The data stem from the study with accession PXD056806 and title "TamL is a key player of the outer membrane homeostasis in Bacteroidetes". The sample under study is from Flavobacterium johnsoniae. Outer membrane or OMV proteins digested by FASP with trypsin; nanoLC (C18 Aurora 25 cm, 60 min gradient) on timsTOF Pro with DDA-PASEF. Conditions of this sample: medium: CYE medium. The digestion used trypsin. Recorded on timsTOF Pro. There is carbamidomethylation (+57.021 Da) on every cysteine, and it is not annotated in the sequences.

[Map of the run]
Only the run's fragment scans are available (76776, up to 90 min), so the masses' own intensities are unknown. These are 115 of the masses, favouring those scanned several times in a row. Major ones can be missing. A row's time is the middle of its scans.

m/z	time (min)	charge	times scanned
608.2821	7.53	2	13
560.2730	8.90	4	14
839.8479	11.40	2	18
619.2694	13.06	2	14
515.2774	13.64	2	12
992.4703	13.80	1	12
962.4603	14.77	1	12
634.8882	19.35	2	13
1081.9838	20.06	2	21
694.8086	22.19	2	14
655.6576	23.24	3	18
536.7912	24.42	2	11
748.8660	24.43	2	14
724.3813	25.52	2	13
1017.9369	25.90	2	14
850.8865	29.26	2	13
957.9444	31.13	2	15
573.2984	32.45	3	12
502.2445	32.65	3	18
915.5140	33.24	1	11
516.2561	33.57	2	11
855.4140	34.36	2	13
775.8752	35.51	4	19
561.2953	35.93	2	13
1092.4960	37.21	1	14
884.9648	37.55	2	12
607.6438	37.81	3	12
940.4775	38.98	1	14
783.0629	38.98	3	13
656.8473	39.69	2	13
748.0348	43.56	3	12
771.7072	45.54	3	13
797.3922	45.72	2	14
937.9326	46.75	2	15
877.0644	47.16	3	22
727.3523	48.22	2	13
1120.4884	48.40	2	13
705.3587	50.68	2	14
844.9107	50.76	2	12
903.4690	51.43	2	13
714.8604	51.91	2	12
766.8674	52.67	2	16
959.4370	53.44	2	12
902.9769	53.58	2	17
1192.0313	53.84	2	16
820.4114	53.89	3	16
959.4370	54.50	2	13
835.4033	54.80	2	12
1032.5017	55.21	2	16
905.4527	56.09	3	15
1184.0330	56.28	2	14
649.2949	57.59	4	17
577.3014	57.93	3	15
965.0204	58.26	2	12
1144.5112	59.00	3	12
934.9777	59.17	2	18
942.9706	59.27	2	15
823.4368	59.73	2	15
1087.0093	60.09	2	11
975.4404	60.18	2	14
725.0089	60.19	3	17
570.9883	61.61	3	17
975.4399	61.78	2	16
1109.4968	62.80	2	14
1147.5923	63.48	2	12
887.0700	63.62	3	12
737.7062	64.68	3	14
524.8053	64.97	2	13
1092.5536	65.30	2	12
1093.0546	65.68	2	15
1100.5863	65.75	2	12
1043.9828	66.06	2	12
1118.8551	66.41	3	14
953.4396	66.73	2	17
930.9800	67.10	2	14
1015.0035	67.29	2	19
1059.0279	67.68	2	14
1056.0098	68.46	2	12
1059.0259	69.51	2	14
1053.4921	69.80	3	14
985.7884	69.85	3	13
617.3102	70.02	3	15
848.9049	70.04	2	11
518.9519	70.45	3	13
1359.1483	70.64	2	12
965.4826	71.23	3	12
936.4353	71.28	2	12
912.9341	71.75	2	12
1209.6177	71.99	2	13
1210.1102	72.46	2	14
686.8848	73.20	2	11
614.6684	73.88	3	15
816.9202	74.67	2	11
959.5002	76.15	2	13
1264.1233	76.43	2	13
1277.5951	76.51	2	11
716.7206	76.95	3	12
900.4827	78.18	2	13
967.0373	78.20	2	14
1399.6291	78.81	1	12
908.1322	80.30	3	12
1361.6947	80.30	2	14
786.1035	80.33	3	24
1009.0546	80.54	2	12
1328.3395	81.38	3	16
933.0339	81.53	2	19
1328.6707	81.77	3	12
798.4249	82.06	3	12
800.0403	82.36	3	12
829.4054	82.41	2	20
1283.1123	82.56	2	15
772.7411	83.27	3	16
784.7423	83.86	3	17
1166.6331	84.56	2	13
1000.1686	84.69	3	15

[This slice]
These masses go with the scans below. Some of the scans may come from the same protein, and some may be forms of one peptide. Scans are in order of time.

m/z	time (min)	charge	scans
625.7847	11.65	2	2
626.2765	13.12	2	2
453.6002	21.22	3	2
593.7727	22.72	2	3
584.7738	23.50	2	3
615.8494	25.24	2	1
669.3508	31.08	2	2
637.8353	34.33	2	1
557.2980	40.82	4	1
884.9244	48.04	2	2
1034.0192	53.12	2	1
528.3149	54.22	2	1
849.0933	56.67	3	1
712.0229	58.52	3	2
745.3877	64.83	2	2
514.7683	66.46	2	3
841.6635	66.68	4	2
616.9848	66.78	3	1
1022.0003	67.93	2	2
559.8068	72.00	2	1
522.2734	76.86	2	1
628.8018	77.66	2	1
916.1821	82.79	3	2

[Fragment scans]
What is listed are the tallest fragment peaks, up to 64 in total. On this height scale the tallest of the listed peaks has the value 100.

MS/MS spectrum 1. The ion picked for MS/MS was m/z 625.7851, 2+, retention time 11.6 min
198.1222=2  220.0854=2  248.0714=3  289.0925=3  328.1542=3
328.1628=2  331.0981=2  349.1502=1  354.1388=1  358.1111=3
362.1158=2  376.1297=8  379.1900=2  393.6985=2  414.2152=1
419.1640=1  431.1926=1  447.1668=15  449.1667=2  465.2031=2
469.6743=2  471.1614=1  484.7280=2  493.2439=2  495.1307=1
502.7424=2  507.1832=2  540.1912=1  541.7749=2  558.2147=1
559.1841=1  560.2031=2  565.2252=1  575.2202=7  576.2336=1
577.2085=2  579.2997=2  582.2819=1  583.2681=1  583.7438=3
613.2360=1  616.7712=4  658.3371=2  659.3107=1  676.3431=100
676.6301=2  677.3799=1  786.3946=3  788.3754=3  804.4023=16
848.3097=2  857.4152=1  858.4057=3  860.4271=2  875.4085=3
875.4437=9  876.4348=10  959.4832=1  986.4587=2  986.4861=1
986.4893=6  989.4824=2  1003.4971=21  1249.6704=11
Assignments: 579.2997 y5; 676.3431 y6 +P; 804.4023 y7 +Q; 875.4437 y8 +A; 1003.4971 y9 +Q; 248.0714 b2 +SC; 376.1297 b3 +Q; 447.1668 b4 +A; 575.2202 b5 +Q; 658.3371 y6-18; 659.3107 y6-17; 786.3946 y7-18; 393.6985 y7-18^2; 857.4152 y8-18; 858.4057 y8-17; 986.4861 y9-17; 493.2439 y9-18^2; 358.1111 b3-18; 616.7712 p-18^2; 328.1628 int(QAQ)
Candidate: SCQAQPTTMAR 0.99
Source protein: Kappa-casein (CSN3, P02668, Bos taurus), a common contaminant

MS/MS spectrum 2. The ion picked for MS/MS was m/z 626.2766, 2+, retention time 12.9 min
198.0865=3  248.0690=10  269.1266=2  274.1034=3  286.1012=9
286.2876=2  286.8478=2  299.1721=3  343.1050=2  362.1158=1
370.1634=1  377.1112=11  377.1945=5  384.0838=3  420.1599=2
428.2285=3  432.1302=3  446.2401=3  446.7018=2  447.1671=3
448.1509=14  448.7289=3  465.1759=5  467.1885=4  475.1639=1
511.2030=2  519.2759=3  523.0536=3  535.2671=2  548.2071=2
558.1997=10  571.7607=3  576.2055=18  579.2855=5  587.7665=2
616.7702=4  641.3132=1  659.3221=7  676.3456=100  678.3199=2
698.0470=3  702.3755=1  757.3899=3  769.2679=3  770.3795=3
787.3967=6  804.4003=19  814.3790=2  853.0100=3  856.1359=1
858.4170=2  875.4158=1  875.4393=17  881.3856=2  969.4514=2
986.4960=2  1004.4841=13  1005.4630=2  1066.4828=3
Relative to scan 1, the neutral mass is about 0.98 Da heavier. The peaks in common include that scan's b2, y5, y6, y7 and y8. Moved by the same mass: that scan's b3 to 377.1112, b4 to 448.1509, b5 to 576.2055, y9 to 1004.4841.
Assignments: 377.1945 y3 +MAR; 579.2855 y5 +TT; 676.3456 y6 +P; 804.4003 y7 +Q; 875.4393 y8 +A; 1004.4841 y9 +Q[+0.9840]; 248.0690 b2 +SC; 377.1112 b3 +Q[+0.9840]; 448.1509 b4 +A; 576.2055 b5 +Q; 659.3221 y6-17; 858.4170 y8-17; 558.1997 b5-18; 548.2071 a5
Candidate: SCQ[+0.9840]AQPTTMAR 0.99
Source protein: Kappa-casein (CSN3, P02668, Bos taurus), a common contaminant

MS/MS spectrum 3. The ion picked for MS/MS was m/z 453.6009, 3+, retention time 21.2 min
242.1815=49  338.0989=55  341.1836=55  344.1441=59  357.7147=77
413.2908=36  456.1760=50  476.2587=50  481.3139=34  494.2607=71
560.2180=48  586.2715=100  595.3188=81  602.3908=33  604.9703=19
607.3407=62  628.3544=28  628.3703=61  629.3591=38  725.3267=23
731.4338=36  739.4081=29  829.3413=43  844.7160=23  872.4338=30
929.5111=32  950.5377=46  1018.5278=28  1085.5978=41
Assignments: 602.3908 y5; 731.4338 y6 +E; 628.3703 b6; 872.4338 b8 +ED; 607.3407 y11-17^2; 481.3139 b5-18; 739.4081 b7-18; 344.1441 int(EDV)
Candidate: KLVASEEDVIKK 0.90
Source protein: Peptidyl-prolyl cis-trans isomerase (gldI, Q8KRN4)

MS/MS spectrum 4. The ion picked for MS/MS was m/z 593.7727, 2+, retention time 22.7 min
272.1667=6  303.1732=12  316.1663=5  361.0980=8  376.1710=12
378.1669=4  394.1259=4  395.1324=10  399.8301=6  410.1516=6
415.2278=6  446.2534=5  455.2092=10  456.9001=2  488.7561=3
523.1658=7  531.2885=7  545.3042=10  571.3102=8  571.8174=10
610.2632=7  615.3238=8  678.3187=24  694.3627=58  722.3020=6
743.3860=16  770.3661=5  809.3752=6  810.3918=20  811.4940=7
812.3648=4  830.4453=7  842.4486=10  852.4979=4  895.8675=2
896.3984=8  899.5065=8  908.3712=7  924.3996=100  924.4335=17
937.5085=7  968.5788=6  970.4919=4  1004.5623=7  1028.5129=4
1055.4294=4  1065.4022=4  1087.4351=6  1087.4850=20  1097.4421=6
Assignments: 303.1732 y2 +QR; 531.2885 y4 +EV; 694.3627 y5 +Y; 809.3752 y6 +D; 924.3996 y7 +D; 1087.4850 y8 +Y; 378.1669 b3 +VYD; 394.1259 int(YDD); 523.1658 int(DDYE)
Candidate: VYDDYEVQR 0.99
Source protein: Uncharacterized protein (SAMN05444388_102314, A0A1M5J024)

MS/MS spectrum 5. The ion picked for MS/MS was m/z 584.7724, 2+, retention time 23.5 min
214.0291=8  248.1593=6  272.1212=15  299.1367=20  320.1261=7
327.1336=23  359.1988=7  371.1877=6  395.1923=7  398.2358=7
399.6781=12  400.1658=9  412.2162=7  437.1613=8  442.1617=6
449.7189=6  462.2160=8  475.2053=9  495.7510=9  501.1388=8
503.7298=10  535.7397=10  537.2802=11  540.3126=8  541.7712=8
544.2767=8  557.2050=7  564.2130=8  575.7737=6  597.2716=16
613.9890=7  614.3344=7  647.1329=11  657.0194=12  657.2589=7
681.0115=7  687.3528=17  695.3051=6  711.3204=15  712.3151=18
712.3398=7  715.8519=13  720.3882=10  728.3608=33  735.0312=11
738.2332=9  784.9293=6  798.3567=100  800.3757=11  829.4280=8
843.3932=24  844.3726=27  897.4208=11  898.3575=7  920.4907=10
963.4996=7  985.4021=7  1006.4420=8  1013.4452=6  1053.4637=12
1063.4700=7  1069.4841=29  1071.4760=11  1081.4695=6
Assignments: 597.2716 y4; 711.3204 y5 +N; 798.3567 y6 +S; 399.6781 y6^2; 897.4208 y7 +V; 1069.4841 y9 +GD; 272.1212 b3 +VGD; 371.1877 b4 +V; 575.7737 p-18^2
Candidate: VGDVSNYQMR 0.99
Source protein: Phosphate-selective porin O and P (Fjoh_0105, A5FNS6)

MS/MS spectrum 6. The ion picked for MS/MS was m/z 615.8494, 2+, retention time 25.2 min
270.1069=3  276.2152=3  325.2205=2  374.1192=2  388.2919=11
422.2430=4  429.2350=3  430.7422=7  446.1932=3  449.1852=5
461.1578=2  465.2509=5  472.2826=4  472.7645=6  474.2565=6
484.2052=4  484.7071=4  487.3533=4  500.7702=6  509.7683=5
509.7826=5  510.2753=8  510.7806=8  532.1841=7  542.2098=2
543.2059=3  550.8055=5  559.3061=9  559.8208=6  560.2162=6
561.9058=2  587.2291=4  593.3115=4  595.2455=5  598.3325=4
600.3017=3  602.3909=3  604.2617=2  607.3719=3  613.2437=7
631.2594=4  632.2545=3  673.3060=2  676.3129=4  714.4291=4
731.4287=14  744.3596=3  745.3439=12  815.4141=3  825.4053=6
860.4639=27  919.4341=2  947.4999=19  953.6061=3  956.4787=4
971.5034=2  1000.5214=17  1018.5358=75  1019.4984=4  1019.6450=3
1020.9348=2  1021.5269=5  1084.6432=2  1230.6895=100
Assignments: 388.2919 y3 +IKK; 487.3533 y4 +V; 602.3909 y5 +D; 731.4287 y6 +E; 860.4639 y7 +E; 430.7422 y7^2; 947.4999 y8 +S; 474.2565 y8^2; 1018.5358 y9 +A; 509.7683 y9^2; 559.3061 y10^2 +V; 956.4787 b9; 465.2509 y8-18^2; 1000.5214 y9-18; 500.7702 y9-18^2; 550.8055 y10-17^2; 825.4053 b8-18; 1230.6895 p; 374.1192 int(EED)
Candidate: LVASEEDVIKK 0.99
Source protein: Peptidyl-prolyl cis-trans isomerase (gldI, Q8KRN4)

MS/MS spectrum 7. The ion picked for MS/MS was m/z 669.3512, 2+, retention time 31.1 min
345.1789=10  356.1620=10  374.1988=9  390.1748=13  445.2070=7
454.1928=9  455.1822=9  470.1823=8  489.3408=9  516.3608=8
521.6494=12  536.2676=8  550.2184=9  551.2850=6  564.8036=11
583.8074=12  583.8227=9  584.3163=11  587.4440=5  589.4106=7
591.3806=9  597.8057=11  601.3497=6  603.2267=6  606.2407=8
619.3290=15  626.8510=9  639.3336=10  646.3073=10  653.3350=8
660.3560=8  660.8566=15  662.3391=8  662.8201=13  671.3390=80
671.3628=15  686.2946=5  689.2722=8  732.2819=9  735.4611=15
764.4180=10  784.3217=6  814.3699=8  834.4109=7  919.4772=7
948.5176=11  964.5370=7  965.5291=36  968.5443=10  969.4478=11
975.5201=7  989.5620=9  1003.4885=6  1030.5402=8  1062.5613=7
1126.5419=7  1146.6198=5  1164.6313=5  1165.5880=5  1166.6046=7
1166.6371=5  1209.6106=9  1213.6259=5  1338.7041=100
Assignments: -
Candidate: unidentified

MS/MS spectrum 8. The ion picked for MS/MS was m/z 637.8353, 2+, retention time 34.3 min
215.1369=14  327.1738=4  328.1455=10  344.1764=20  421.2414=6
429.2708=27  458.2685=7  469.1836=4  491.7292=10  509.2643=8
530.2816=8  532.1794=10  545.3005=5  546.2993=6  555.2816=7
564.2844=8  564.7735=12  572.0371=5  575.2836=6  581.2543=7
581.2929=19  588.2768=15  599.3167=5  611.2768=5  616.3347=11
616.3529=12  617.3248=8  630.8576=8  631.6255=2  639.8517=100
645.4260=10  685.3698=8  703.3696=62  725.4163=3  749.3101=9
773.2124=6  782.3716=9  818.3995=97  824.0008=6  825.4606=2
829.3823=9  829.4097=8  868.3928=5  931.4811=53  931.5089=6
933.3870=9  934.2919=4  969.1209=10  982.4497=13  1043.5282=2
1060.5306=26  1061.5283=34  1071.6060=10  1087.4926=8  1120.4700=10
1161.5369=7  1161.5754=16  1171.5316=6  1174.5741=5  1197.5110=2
Assignments: 545.3005 y4; 616.3347 y5 +A; 703.3696 y6 +S; 818.3995 y7 +D; 931.4811 y8 +I; 1060.5306 y9 +E; 1161.5754 y10 +T; 581.2929 y10^2; 215.1369 b2 +IT; 344.1764 b3 +E; 599.3167 y5-17; 685.3698 y6-18; 1061.5283 y9 M+1
Candidate: ITEIDSAQEIR 0.99
Source protein: DNA repair protein RadA (radA, A0A1M5R5I6)

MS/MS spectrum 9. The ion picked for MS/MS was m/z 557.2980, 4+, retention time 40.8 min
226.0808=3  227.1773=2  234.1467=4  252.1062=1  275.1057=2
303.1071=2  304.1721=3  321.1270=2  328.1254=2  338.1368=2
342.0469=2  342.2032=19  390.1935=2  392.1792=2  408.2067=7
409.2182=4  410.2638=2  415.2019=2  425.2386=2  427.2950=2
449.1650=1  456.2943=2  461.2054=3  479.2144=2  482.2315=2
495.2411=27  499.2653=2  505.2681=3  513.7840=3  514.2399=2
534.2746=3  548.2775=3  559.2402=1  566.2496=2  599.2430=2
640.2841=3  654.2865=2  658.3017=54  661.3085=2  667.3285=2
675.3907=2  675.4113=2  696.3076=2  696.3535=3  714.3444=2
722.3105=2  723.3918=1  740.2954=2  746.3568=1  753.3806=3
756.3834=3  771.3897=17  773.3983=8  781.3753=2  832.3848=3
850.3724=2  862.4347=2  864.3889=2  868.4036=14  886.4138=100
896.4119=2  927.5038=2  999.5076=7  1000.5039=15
Assignments: -
Candidate: no peptide assigned
Several fragments fit a peptide of similar m/z: LIDIYSSSSK, 2+, precursor 556.79. Ions: 227.1773 b2; 234.1467 y2; 342.2032 b3; 408.2067 y4; 495.2411 y5; 658.3017 y6; 771.3897 y7; 886.4138 y8

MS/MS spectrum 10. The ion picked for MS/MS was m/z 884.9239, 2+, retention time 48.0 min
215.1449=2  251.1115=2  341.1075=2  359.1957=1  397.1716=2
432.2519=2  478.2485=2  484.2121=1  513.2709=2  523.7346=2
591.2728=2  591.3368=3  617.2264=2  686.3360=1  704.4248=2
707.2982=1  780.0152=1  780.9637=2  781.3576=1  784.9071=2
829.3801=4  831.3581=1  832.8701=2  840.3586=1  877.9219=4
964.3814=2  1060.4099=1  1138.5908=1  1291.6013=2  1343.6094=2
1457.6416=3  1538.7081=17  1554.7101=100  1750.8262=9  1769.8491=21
Assignments: 478.2485 y4; 591.3368 y5 +L; 704.4248 y6 +I; 1343.6094 y11; 1457.6416 y12 +N; 1554.7101 y13 +P; 513.2709 b5; 1291.6013 b11; 359.1957 y3-18
Candidate: ITPNSDNCYILTETK 0.99
Source protein: DNA repair protein RadA (radA, A0A1M5R5I6)

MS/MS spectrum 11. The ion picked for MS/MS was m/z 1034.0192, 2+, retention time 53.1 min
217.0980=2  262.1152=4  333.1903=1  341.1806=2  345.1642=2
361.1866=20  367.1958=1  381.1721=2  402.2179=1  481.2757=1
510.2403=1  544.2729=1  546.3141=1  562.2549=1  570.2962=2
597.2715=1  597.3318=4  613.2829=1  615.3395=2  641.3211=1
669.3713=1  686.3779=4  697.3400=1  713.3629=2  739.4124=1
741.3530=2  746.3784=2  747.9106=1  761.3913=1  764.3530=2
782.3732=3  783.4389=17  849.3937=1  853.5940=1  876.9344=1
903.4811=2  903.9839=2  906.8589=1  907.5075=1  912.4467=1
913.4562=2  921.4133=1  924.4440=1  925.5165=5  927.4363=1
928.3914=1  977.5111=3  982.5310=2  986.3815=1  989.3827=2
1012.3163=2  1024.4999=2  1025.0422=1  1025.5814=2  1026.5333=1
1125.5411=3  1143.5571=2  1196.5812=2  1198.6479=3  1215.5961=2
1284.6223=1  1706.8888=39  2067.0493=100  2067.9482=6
Assignments: 615.3395 y6; 686.3779 y7 +A; 783.4389 y8 +P; 925.5165 y10 +AA; 1198.6479 y13 +SSV; 747.9106 y16^2 +PAQ; 1706.8888 y18 +PD; 903.4811 y19^2 +V; 262.1152 b2 +NF; 361.1866 b3 +V; 741.3530 b7; 1284.6223 b13; 597.3318 y6-18; 907.5075 y10-18; 1125.5411 b11-17; 1196.5812 b12-17; 333.1903 a3; 713.3629 a7; 1025.0422 p-18^2; 2067.0493 p; 903.9839 y19^2 M+1
Candidate: NFVPDPAQSSVAAPAAQTKPA 0.90
Source protein: Peptidyl-prolyl cis-trans isomerase (gldI, Q8KRN4)

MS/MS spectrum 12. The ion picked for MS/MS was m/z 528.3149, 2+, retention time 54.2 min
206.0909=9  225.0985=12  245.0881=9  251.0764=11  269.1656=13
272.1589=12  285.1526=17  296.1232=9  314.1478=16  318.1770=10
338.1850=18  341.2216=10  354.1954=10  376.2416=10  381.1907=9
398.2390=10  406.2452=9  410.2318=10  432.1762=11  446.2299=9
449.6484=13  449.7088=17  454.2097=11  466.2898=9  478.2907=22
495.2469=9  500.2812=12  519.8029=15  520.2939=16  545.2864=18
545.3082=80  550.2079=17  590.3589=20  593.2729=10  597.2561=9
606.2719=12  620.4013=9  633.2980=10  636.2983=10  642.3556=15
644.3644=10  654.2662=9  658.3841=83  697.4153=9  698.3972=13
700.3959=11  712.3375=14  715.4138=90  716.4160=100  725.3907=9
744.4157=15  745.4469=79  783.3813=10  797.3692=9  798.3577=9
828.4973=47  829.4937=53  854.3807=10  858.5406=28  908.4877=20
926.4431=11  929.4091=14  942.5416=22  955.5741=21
Assignments: 545.3082 y6; 658.3841 y7 +L; 715.4138 y8 +G; 828.4973 y9 +L; 942.5416 y10 +N; 341.2216 b3 +INL; 398.2390 b4 +G; 698.3972 y8-17; 406.2452 y9-17^2; 519.8029 p-17^2
Candidate: INLGLNGGIGK 0.99
Source protein: Phosphate-selective porin O and P (Fjoh_0105, A5FNS6)

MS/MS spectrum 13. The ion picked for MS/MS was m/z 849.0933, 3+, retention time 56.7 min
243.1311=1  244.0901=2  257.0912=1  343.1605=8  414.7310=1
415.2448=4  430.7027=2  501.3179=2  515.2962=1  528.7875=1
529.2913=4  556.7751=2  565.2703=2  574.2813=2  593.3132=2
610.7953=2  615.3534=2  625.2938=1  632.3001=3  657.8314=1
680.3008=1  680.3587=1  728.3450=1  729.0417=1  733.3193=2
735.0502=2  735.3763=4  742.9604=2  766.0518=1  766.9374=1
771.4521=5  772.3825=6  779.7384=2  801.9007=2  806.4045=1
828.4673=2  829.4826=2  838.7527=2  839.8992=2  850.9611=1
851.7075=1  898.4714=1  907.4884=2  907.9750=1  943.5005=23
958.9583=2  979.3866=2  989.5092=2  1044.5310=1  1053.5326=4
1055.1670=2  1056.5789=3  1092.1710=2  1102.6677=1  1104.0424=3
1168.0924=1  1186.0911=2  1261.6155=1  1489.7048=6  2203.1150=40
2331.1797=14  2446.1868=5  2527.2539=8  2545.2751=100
Assignments: -
Candidate: no reliable match

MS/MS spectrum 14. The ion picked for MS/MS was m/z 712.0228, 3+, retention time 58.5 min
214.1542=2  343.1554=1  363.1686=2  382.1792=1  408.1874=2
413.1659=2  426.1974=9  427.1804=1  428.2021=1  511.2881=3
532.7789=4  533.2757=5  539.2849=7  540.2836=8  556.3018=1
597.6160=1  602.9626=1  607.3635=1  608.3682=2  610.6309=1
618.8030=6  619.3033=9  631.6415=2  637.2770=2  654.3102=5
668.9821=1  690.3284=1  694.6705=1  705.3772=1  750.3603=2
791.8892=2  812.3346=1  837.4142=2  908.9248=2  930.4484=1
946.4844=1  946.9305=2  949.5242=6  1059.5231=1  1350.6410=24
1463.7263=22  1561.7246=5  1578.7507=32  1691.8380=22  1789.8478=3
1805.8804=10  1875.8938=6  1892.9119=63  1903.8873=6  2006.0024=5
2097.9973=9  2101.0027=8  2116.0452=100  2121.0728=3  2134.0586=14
Assignments: -
Candidate: none found

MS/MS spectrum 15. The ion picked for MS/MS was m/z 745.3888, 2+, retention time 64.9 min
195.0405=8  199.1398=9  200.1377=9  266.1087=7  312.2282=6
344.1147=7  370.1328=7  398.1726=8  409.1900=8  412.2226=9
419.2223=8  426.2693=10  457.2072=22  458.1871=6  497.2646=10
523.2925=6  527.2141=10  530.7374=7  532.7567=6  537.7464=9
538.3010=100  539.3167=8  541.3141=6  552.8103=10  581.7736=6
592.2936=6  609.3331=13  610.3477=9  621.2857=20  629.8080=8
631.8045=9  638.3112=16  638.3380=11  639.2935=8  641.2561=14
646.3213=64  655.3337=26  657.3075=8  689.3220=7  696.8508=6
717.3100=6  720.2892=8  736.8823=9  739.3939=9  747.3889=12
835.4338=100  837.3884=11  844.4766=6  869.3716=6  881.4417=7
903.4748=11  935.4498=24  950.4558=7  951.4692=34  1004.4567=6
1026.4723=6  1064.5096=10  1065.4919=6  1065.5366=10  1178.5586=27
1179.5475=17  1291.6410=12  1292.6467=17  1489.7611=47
Assignments: 538.3010 y4; 609.3331 y5 +A; 835.4338 y7 +PE; 950.4558 y8 +D; 1064.5096 y9 +N; 532.7567 y9^2; 1178.5586 y10 +N; 1291.6410 y11 +I; 646.3213 y11^2; 312.2282 b3 +VVI; 426.2693 b4 +N; 655.3337 b6 +ND; 881.4417 b8 +PE; 523.2925 b5-17; 638.3112 b6-17; 935.4498 b9-17; 1179.5475 b11-17; 736.8823 p-17^2; 1489.7611 p; 457.2072 int(INND); 1292.6467 y11 M+1
Candidate: VVINNDPEAPFFK 0.99
Source protein: Electron transfer flavoprotein, alpha subunit (Fjoh_1473, A5FJW0)

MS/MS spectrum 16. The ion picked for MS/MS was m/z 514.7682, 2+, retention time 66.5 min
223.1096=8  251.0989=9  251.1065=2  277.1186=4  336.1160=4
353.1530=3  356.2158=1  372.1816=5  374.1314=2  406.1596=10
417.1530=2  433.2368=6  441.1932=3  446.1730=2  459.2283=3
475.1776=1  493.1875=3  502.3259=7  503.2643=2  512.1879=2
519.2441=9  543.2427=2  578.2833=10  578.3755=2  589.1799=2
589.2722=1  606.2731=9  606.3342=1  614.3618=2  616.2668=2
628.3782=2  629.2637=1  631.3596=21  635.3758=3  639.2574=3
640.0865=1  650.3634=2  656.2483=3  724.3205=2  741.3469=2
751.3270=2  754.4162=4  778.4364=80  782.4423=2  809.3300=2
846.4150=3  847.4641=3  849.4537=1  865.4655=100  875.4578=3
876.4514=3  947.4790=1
Assignments: -
Candidate: no peptide assigned

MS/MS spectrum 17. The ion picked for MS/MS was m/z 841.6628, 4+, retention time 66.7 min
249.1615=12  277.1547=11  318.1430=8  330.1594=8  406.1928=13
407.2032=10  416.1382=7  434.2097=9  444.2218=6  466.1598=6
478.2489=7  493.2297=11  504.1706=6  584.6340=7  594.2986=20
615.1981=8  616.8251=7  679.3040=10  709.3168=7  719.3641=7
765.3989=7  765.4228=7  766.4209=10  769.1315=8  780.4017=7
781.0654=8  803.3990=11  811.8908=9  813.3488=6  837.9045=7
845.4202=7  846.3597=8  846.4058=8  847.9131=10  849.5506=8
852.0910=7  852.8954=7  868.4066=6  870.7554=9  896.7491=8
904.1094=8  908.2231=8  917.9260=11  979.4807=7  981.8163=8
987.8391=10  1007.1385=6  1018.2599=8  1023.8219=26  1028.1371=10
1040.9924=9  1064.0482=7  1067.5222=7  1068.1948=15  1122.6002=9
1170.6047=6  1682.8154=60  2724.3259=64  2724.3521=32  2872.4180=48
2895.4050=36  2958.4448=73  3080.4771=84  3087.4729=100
Assignments: 765.4228 y6; 1122.6002 y9 +TQQ; 780.4017 y21^3; 2724.3259 y25; 2958.4448 y27 +SF; 3087.4729 y28 +E; 1067.5222 y29^3 +L; 277.1547 b2 +YL; 406.1928 b3 +E; 493.2297 b4 +S; 679.3040 b6-18; 249.1615 a2
Candidate: YLESFGDNVDVLGVHHSTGDVTQQSFDIKR 0.90
Source protein: Phosphate-selective porin O and P (Fjoh_0105, A5FNS6)

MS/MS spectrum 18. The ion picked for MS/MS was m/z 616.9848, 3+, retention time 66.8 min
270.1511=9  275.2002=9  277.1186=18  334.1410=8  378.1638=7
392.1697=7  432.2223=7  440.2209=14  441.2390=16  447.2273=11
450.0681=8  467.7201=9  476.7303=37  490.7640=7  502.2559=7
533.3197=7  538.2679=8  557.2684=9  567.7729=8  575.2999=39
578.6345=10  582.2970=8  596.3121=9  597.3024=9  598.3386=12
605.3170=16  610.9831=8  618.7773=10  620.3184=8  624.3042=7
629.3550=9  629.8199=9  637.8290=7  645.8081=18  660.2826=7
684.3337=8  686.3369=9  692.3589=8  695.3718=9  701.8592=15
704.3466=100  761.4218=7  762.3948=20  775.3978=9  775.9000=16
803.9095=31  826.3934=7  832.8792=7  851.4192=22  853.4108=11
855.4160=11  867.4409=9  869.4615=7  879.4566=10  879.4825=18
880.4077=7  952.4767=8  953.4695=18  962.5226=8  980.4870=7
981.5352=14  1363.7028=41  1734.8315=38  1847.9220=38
Assignments: 575.2999 y5; 704.3466 y6 +E; 851.4192 y7 +F; 952.4767 y8 +T; 476.7303 y8^2; 1363.7028 y12; 775.3978 y13^2 +W; 803.9095 y14^2 +G; 637.8290 b11^2; 686.3369 y6-18; 596.3121 b5-18; 597.3024 b5-17; 879.4825 b8-18; 490.7640 b9-18^2; 610.9831 p-18^3; 378.1638 int(TFE); 775.9000 y13^2 M+1
Candidate: ELGWKPSVTFEEGLEK 0.90
Source protein: dTDP-glucose 4,6-dehydratase (Fjoh_0354, A5FN32)
Probably mixed in: IGFELGVNYYTSNDKK, 3+, precursor 616.64. Ions: 447.2273 b4; 692.3589 y6; 855.4160 y7; 1734.8315 y15

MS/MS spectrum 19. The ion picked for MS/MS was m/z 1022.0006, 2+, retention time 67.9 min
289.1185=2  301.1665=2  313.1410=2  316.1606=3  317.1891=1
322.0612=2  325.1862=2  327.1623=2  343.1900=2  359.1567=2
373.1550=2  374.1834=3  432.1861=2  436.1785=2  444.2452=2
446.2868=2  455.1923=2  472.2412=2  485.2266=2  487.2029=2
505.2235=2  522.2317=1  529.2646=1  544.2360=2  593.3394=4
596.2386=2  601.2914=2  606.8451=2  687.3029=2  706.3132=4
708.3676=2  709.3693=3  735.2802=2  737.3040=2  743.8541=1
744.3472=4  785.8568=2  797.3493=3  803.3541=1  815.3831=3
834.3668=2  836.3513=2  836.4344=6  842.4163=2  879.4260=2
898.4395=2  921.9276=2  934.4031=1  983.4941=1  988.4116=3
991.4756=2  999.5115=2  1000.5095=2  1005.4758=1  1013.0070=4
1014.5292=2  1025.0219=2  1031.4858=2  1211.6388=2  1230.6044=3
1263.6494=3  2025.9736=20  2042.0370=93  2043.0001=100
Assignments: 593.3394 y4; 708.3676 y5 +D; 836.4344 y6 +Q; 999.5115 y7 +Y; 879.4260 y15^2; 472.2412 b5; 744.3472 b8 +QGS; 815.3831 b9 +A; 316.1606 y2-17; 325.1862 b4-18; 898.4395 b10-18; 444.2452 a5; 1013.0070 p-18^2; 1000.5095 y7 M+1
Candidate: LATGEQGSATQYQDFIWK 0.90
Source protein: Gliding motility protein GldG (gldG, Q93LN0)

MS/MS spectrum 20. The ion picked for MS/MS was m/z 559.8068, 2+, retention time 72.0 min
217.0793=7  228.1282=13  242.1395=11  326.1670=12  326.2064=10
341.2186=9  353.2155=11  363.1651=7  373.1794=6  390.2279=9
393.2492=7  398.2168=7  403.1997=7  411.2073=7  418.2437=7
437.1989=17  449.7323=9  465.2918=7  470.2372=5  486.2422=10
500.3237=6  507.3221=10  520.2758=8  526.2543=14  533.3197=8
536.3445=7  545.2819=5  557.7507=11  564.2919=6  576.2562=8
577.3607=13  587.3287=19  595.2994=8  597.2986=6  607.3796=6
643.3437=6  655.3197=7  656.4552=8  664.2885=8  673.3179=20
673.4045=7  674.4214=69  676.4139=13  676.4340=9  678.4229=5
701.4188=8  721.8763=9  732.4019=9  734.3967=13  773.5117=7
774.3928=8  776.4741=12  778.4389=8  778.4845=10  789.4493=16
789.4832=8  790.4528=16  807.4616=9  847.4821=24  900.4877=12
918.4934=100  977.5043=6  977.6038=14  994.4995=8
Assignments: 393.2492 y3 +FVK; 674.4214 y6 +PLA; 789.4493 y7 +D; 918.4934 y8 +E; 655.3197 b6; 900.4877 y8-18; 790.4528 y7 M+1
Candidate: SIEDPLAFVK 0.99
Source protein: dTDP-glucose 4,6-dehydratase (Fjoh_0354, A5FN32)

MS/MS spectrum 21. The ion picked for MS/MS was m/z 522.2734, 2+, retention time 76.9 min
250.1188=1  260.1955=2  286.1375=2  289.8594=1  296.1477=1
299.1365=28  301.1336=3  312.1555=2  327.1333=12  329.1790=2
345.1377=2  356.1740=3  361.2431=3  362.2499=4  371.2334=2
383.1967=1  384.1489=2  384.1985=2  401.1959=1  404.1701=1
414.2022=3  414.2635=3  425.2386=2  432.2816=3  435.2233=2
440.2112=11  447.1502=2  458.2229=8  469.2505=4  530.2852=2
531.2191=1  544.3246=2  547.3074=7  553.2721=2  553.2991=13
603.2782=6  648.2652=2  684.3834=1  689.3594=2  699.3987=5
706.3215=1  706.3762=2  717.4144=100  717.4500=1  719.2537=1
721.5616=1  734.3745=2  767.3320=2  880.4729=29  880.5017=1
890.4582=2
Assignments: 260.1955 y2 +LK; 717.4144 y7; 327.1333 b3 +DPN; 384.1489 b4 +G; 699.3987 y7-18; 767.3320 b8-17; 299.1365 a3
Candidate: DPNGTLDALK 0.60
Source protein: Gliding motility protein GldG (gldG, Q93LN0), if the peptide is right

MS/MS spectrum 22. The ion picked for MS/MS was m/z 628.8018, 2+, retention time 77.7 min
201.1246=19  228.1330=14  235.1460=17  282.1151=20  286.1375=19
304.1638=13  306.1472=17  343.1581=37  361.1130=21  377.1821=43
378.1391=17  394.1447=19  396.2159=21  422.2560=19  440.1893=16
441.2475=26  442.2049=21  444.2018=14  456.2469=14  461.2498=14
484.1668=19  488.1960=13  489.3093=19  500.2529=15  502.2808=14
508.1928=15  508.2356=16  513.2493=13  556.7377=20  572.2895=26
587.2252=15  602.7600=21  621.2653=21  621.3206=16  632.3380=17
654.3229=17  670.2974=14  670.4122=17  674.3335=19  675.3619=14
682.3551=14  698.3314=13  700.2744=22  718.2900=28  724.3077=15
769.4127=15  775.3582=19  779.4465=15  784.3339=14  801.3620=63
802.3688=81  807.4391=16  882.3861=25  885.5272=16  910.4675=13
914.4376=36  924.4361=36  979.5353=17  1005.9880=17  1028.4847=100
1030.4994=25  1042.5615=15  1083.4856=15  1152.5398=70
Assignments: 441.2475 y3 +FFK; 572.2895 y4 +M; 801.3620 y6 +ND; 914.4376 y7 +L; 1028.4847 y8 +N; 343.1581 b3 +DLN; 456.2469 b4 +L; 670.2974 y5-17; 784.3339 y6-17; 201.1246 a2; 394.1447 int(DMF)
Candidate: DLNLNDMFFK 0.99
Source protein: Gliding motility protein GldG (gldG, Q93LN0)

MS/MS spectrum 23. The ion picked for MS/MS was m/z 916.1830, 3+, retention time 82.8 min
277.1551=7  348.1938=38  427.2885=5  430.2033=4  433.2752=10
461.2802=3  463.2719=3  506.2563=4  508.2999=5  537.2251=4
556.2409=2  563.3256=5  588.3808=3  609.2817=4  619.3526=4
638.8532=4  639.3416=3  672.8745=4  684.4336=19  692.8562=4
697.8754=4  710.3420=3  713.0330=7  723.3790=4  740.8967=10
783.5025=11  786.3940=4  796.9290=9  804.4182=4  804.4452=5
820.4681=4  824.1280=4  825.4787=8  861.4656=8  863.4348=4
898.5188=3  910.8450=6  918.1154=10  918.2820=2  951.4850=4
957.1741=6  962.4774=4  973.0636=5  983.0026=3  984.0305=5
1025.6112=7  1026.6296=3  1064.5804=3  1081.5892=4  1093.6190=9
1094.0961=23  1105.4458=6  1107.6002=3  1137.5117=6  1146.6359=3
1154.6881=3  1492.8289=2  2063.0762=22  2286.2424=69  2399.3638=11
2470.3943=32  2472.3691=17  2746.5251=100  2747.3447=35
Assignments: 684.4336 y6; 783.5025 y7 +V; 1025.6112 y9 +EL; 1154.6881 y10 +E; 820.4681 y15^2; 898.5188 y16^2 +R; 1064.5804 y19^2 +GQF; 2286.2424 y21 +TG; 2399.3638 y22 +L; 2470.3943 y23 +A; 824.1280 y23^3; 277.1551 b2 +YI; 348.1938 b3 +A; 461.2802 b4 +L; 619.3526 b6 +TG; 804.4182 b8 +GQ; 951.4850 b9 +F; 1107.6002 b10 +R; 796.9290 b15^2; 861.4656 b16^2 +E; 2063.0762 b19 +ELV; 2746.5251 p
Candidate: YIALTGGQFRPAFGIEELVPVDIIK 0.75; YLALTGGQFRPAFGIEELVPVDIIK 0.15
Source protein: Phosphate-selective porin O and P (Fjoh_0105, A5FNS6)

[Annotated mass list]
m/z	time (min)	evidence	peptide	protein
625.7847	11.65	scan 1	SCQAQPTTMAR	CSN3 of Bos taurus, a contaminant
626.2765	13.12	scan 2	SCQ[+0.9840]AQPTTMAR	CSN3 of Bos taurus, a contaminant
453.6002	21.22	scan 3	KLVASEEDVIKK	gldI
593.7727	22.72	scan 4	VYDDYEVQR	Uncharacterized protein (A0A1M5J024)
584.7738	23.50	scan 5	VGDVSNYQMR	Phosphate-selective porin O and P (A5FNS6)
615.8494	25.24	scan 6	LVASEEDVIKK	gldI
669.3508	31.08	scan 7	unknown	-
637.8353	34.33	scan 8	ITEIDSAQEIR	radA
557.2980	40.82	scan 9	unknown	-
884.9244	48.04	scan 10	ITPNSDNCYILTETK	radA
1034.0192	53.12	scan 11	NFVPDPAQSSVAAPAAQTKPA	gldI
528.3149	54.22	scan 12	INLGLNGGIGK	Phosphate-selective porin O and P (A5FNS6)
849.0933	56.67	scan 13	unknown	-
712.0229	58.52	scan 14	unknown	-
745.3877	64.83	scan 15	VVINNDPEAPFFK	Electron transfer flavoprotein, alpha subunit (A5FJW0)
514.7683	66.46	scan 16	unknown	-
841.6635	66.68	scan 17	YLESFGDNVDVLGVHHSTGDVTQQSFDIKR	Phosphate-selective porin O and P (A5FNS6)
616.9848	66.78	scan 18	ELGWKPSVTFEEGLEK	dTDP-glucose 4,6-dehydratase (A5FN32)
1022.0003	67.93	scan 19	LATGEQGSATQYQDFIWK	gldG
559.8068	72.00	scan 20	SIEDPLAFVK	dTDP-glucose 4,6-dehydratase (A5FN32)
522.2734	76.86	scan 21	DPNGTLDALK (uncertain)	gldG, if the peptide is right
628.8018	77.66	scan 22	DLNLNDMFFK	gldG
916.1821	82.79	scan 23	YIALTGGQFRPAFGIEELVPVDIIK (I or L uncertain)	Phosphate-selective porin O and P (A5FNS6)

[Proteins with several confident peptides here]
- Scans 3, 6 and 11: 3 peptides of Peptidyl-prolyl cis-trans isomerase (gldI, Q8KRN4). These scans cover residues 47-58 and 178-198 of its 218 residues.
- Scans 5, 12, 17 and 23: 4 peptides of Phosphate-selective porin O and P (Fjoh_0105, A5FNS6). These scans cover residues 51-80, 125-149, 223-233 and 282-291 of its 382 residues.
- Scans 8 and 10: 2 peptides of DNA repair protein RadA (radA, A0A1M5R5I6). These scans cover residues 62-72 and 138-152 of its 453 residues.
- Scans 18 and 20: 2 peptides of dTDP-glucose 4,6-dehydratase (Fjoh_0354, A5FN32). These scans cover residues 91-100 and 304-319 of its 348 residues.
- Scans 19 and 22: 2 peptides of Gliding motility protein GldG (gldG, Q93LN0). These scans cover residues 299-308 and 328-345 of its 561 residues. Scan 21 may belong here too.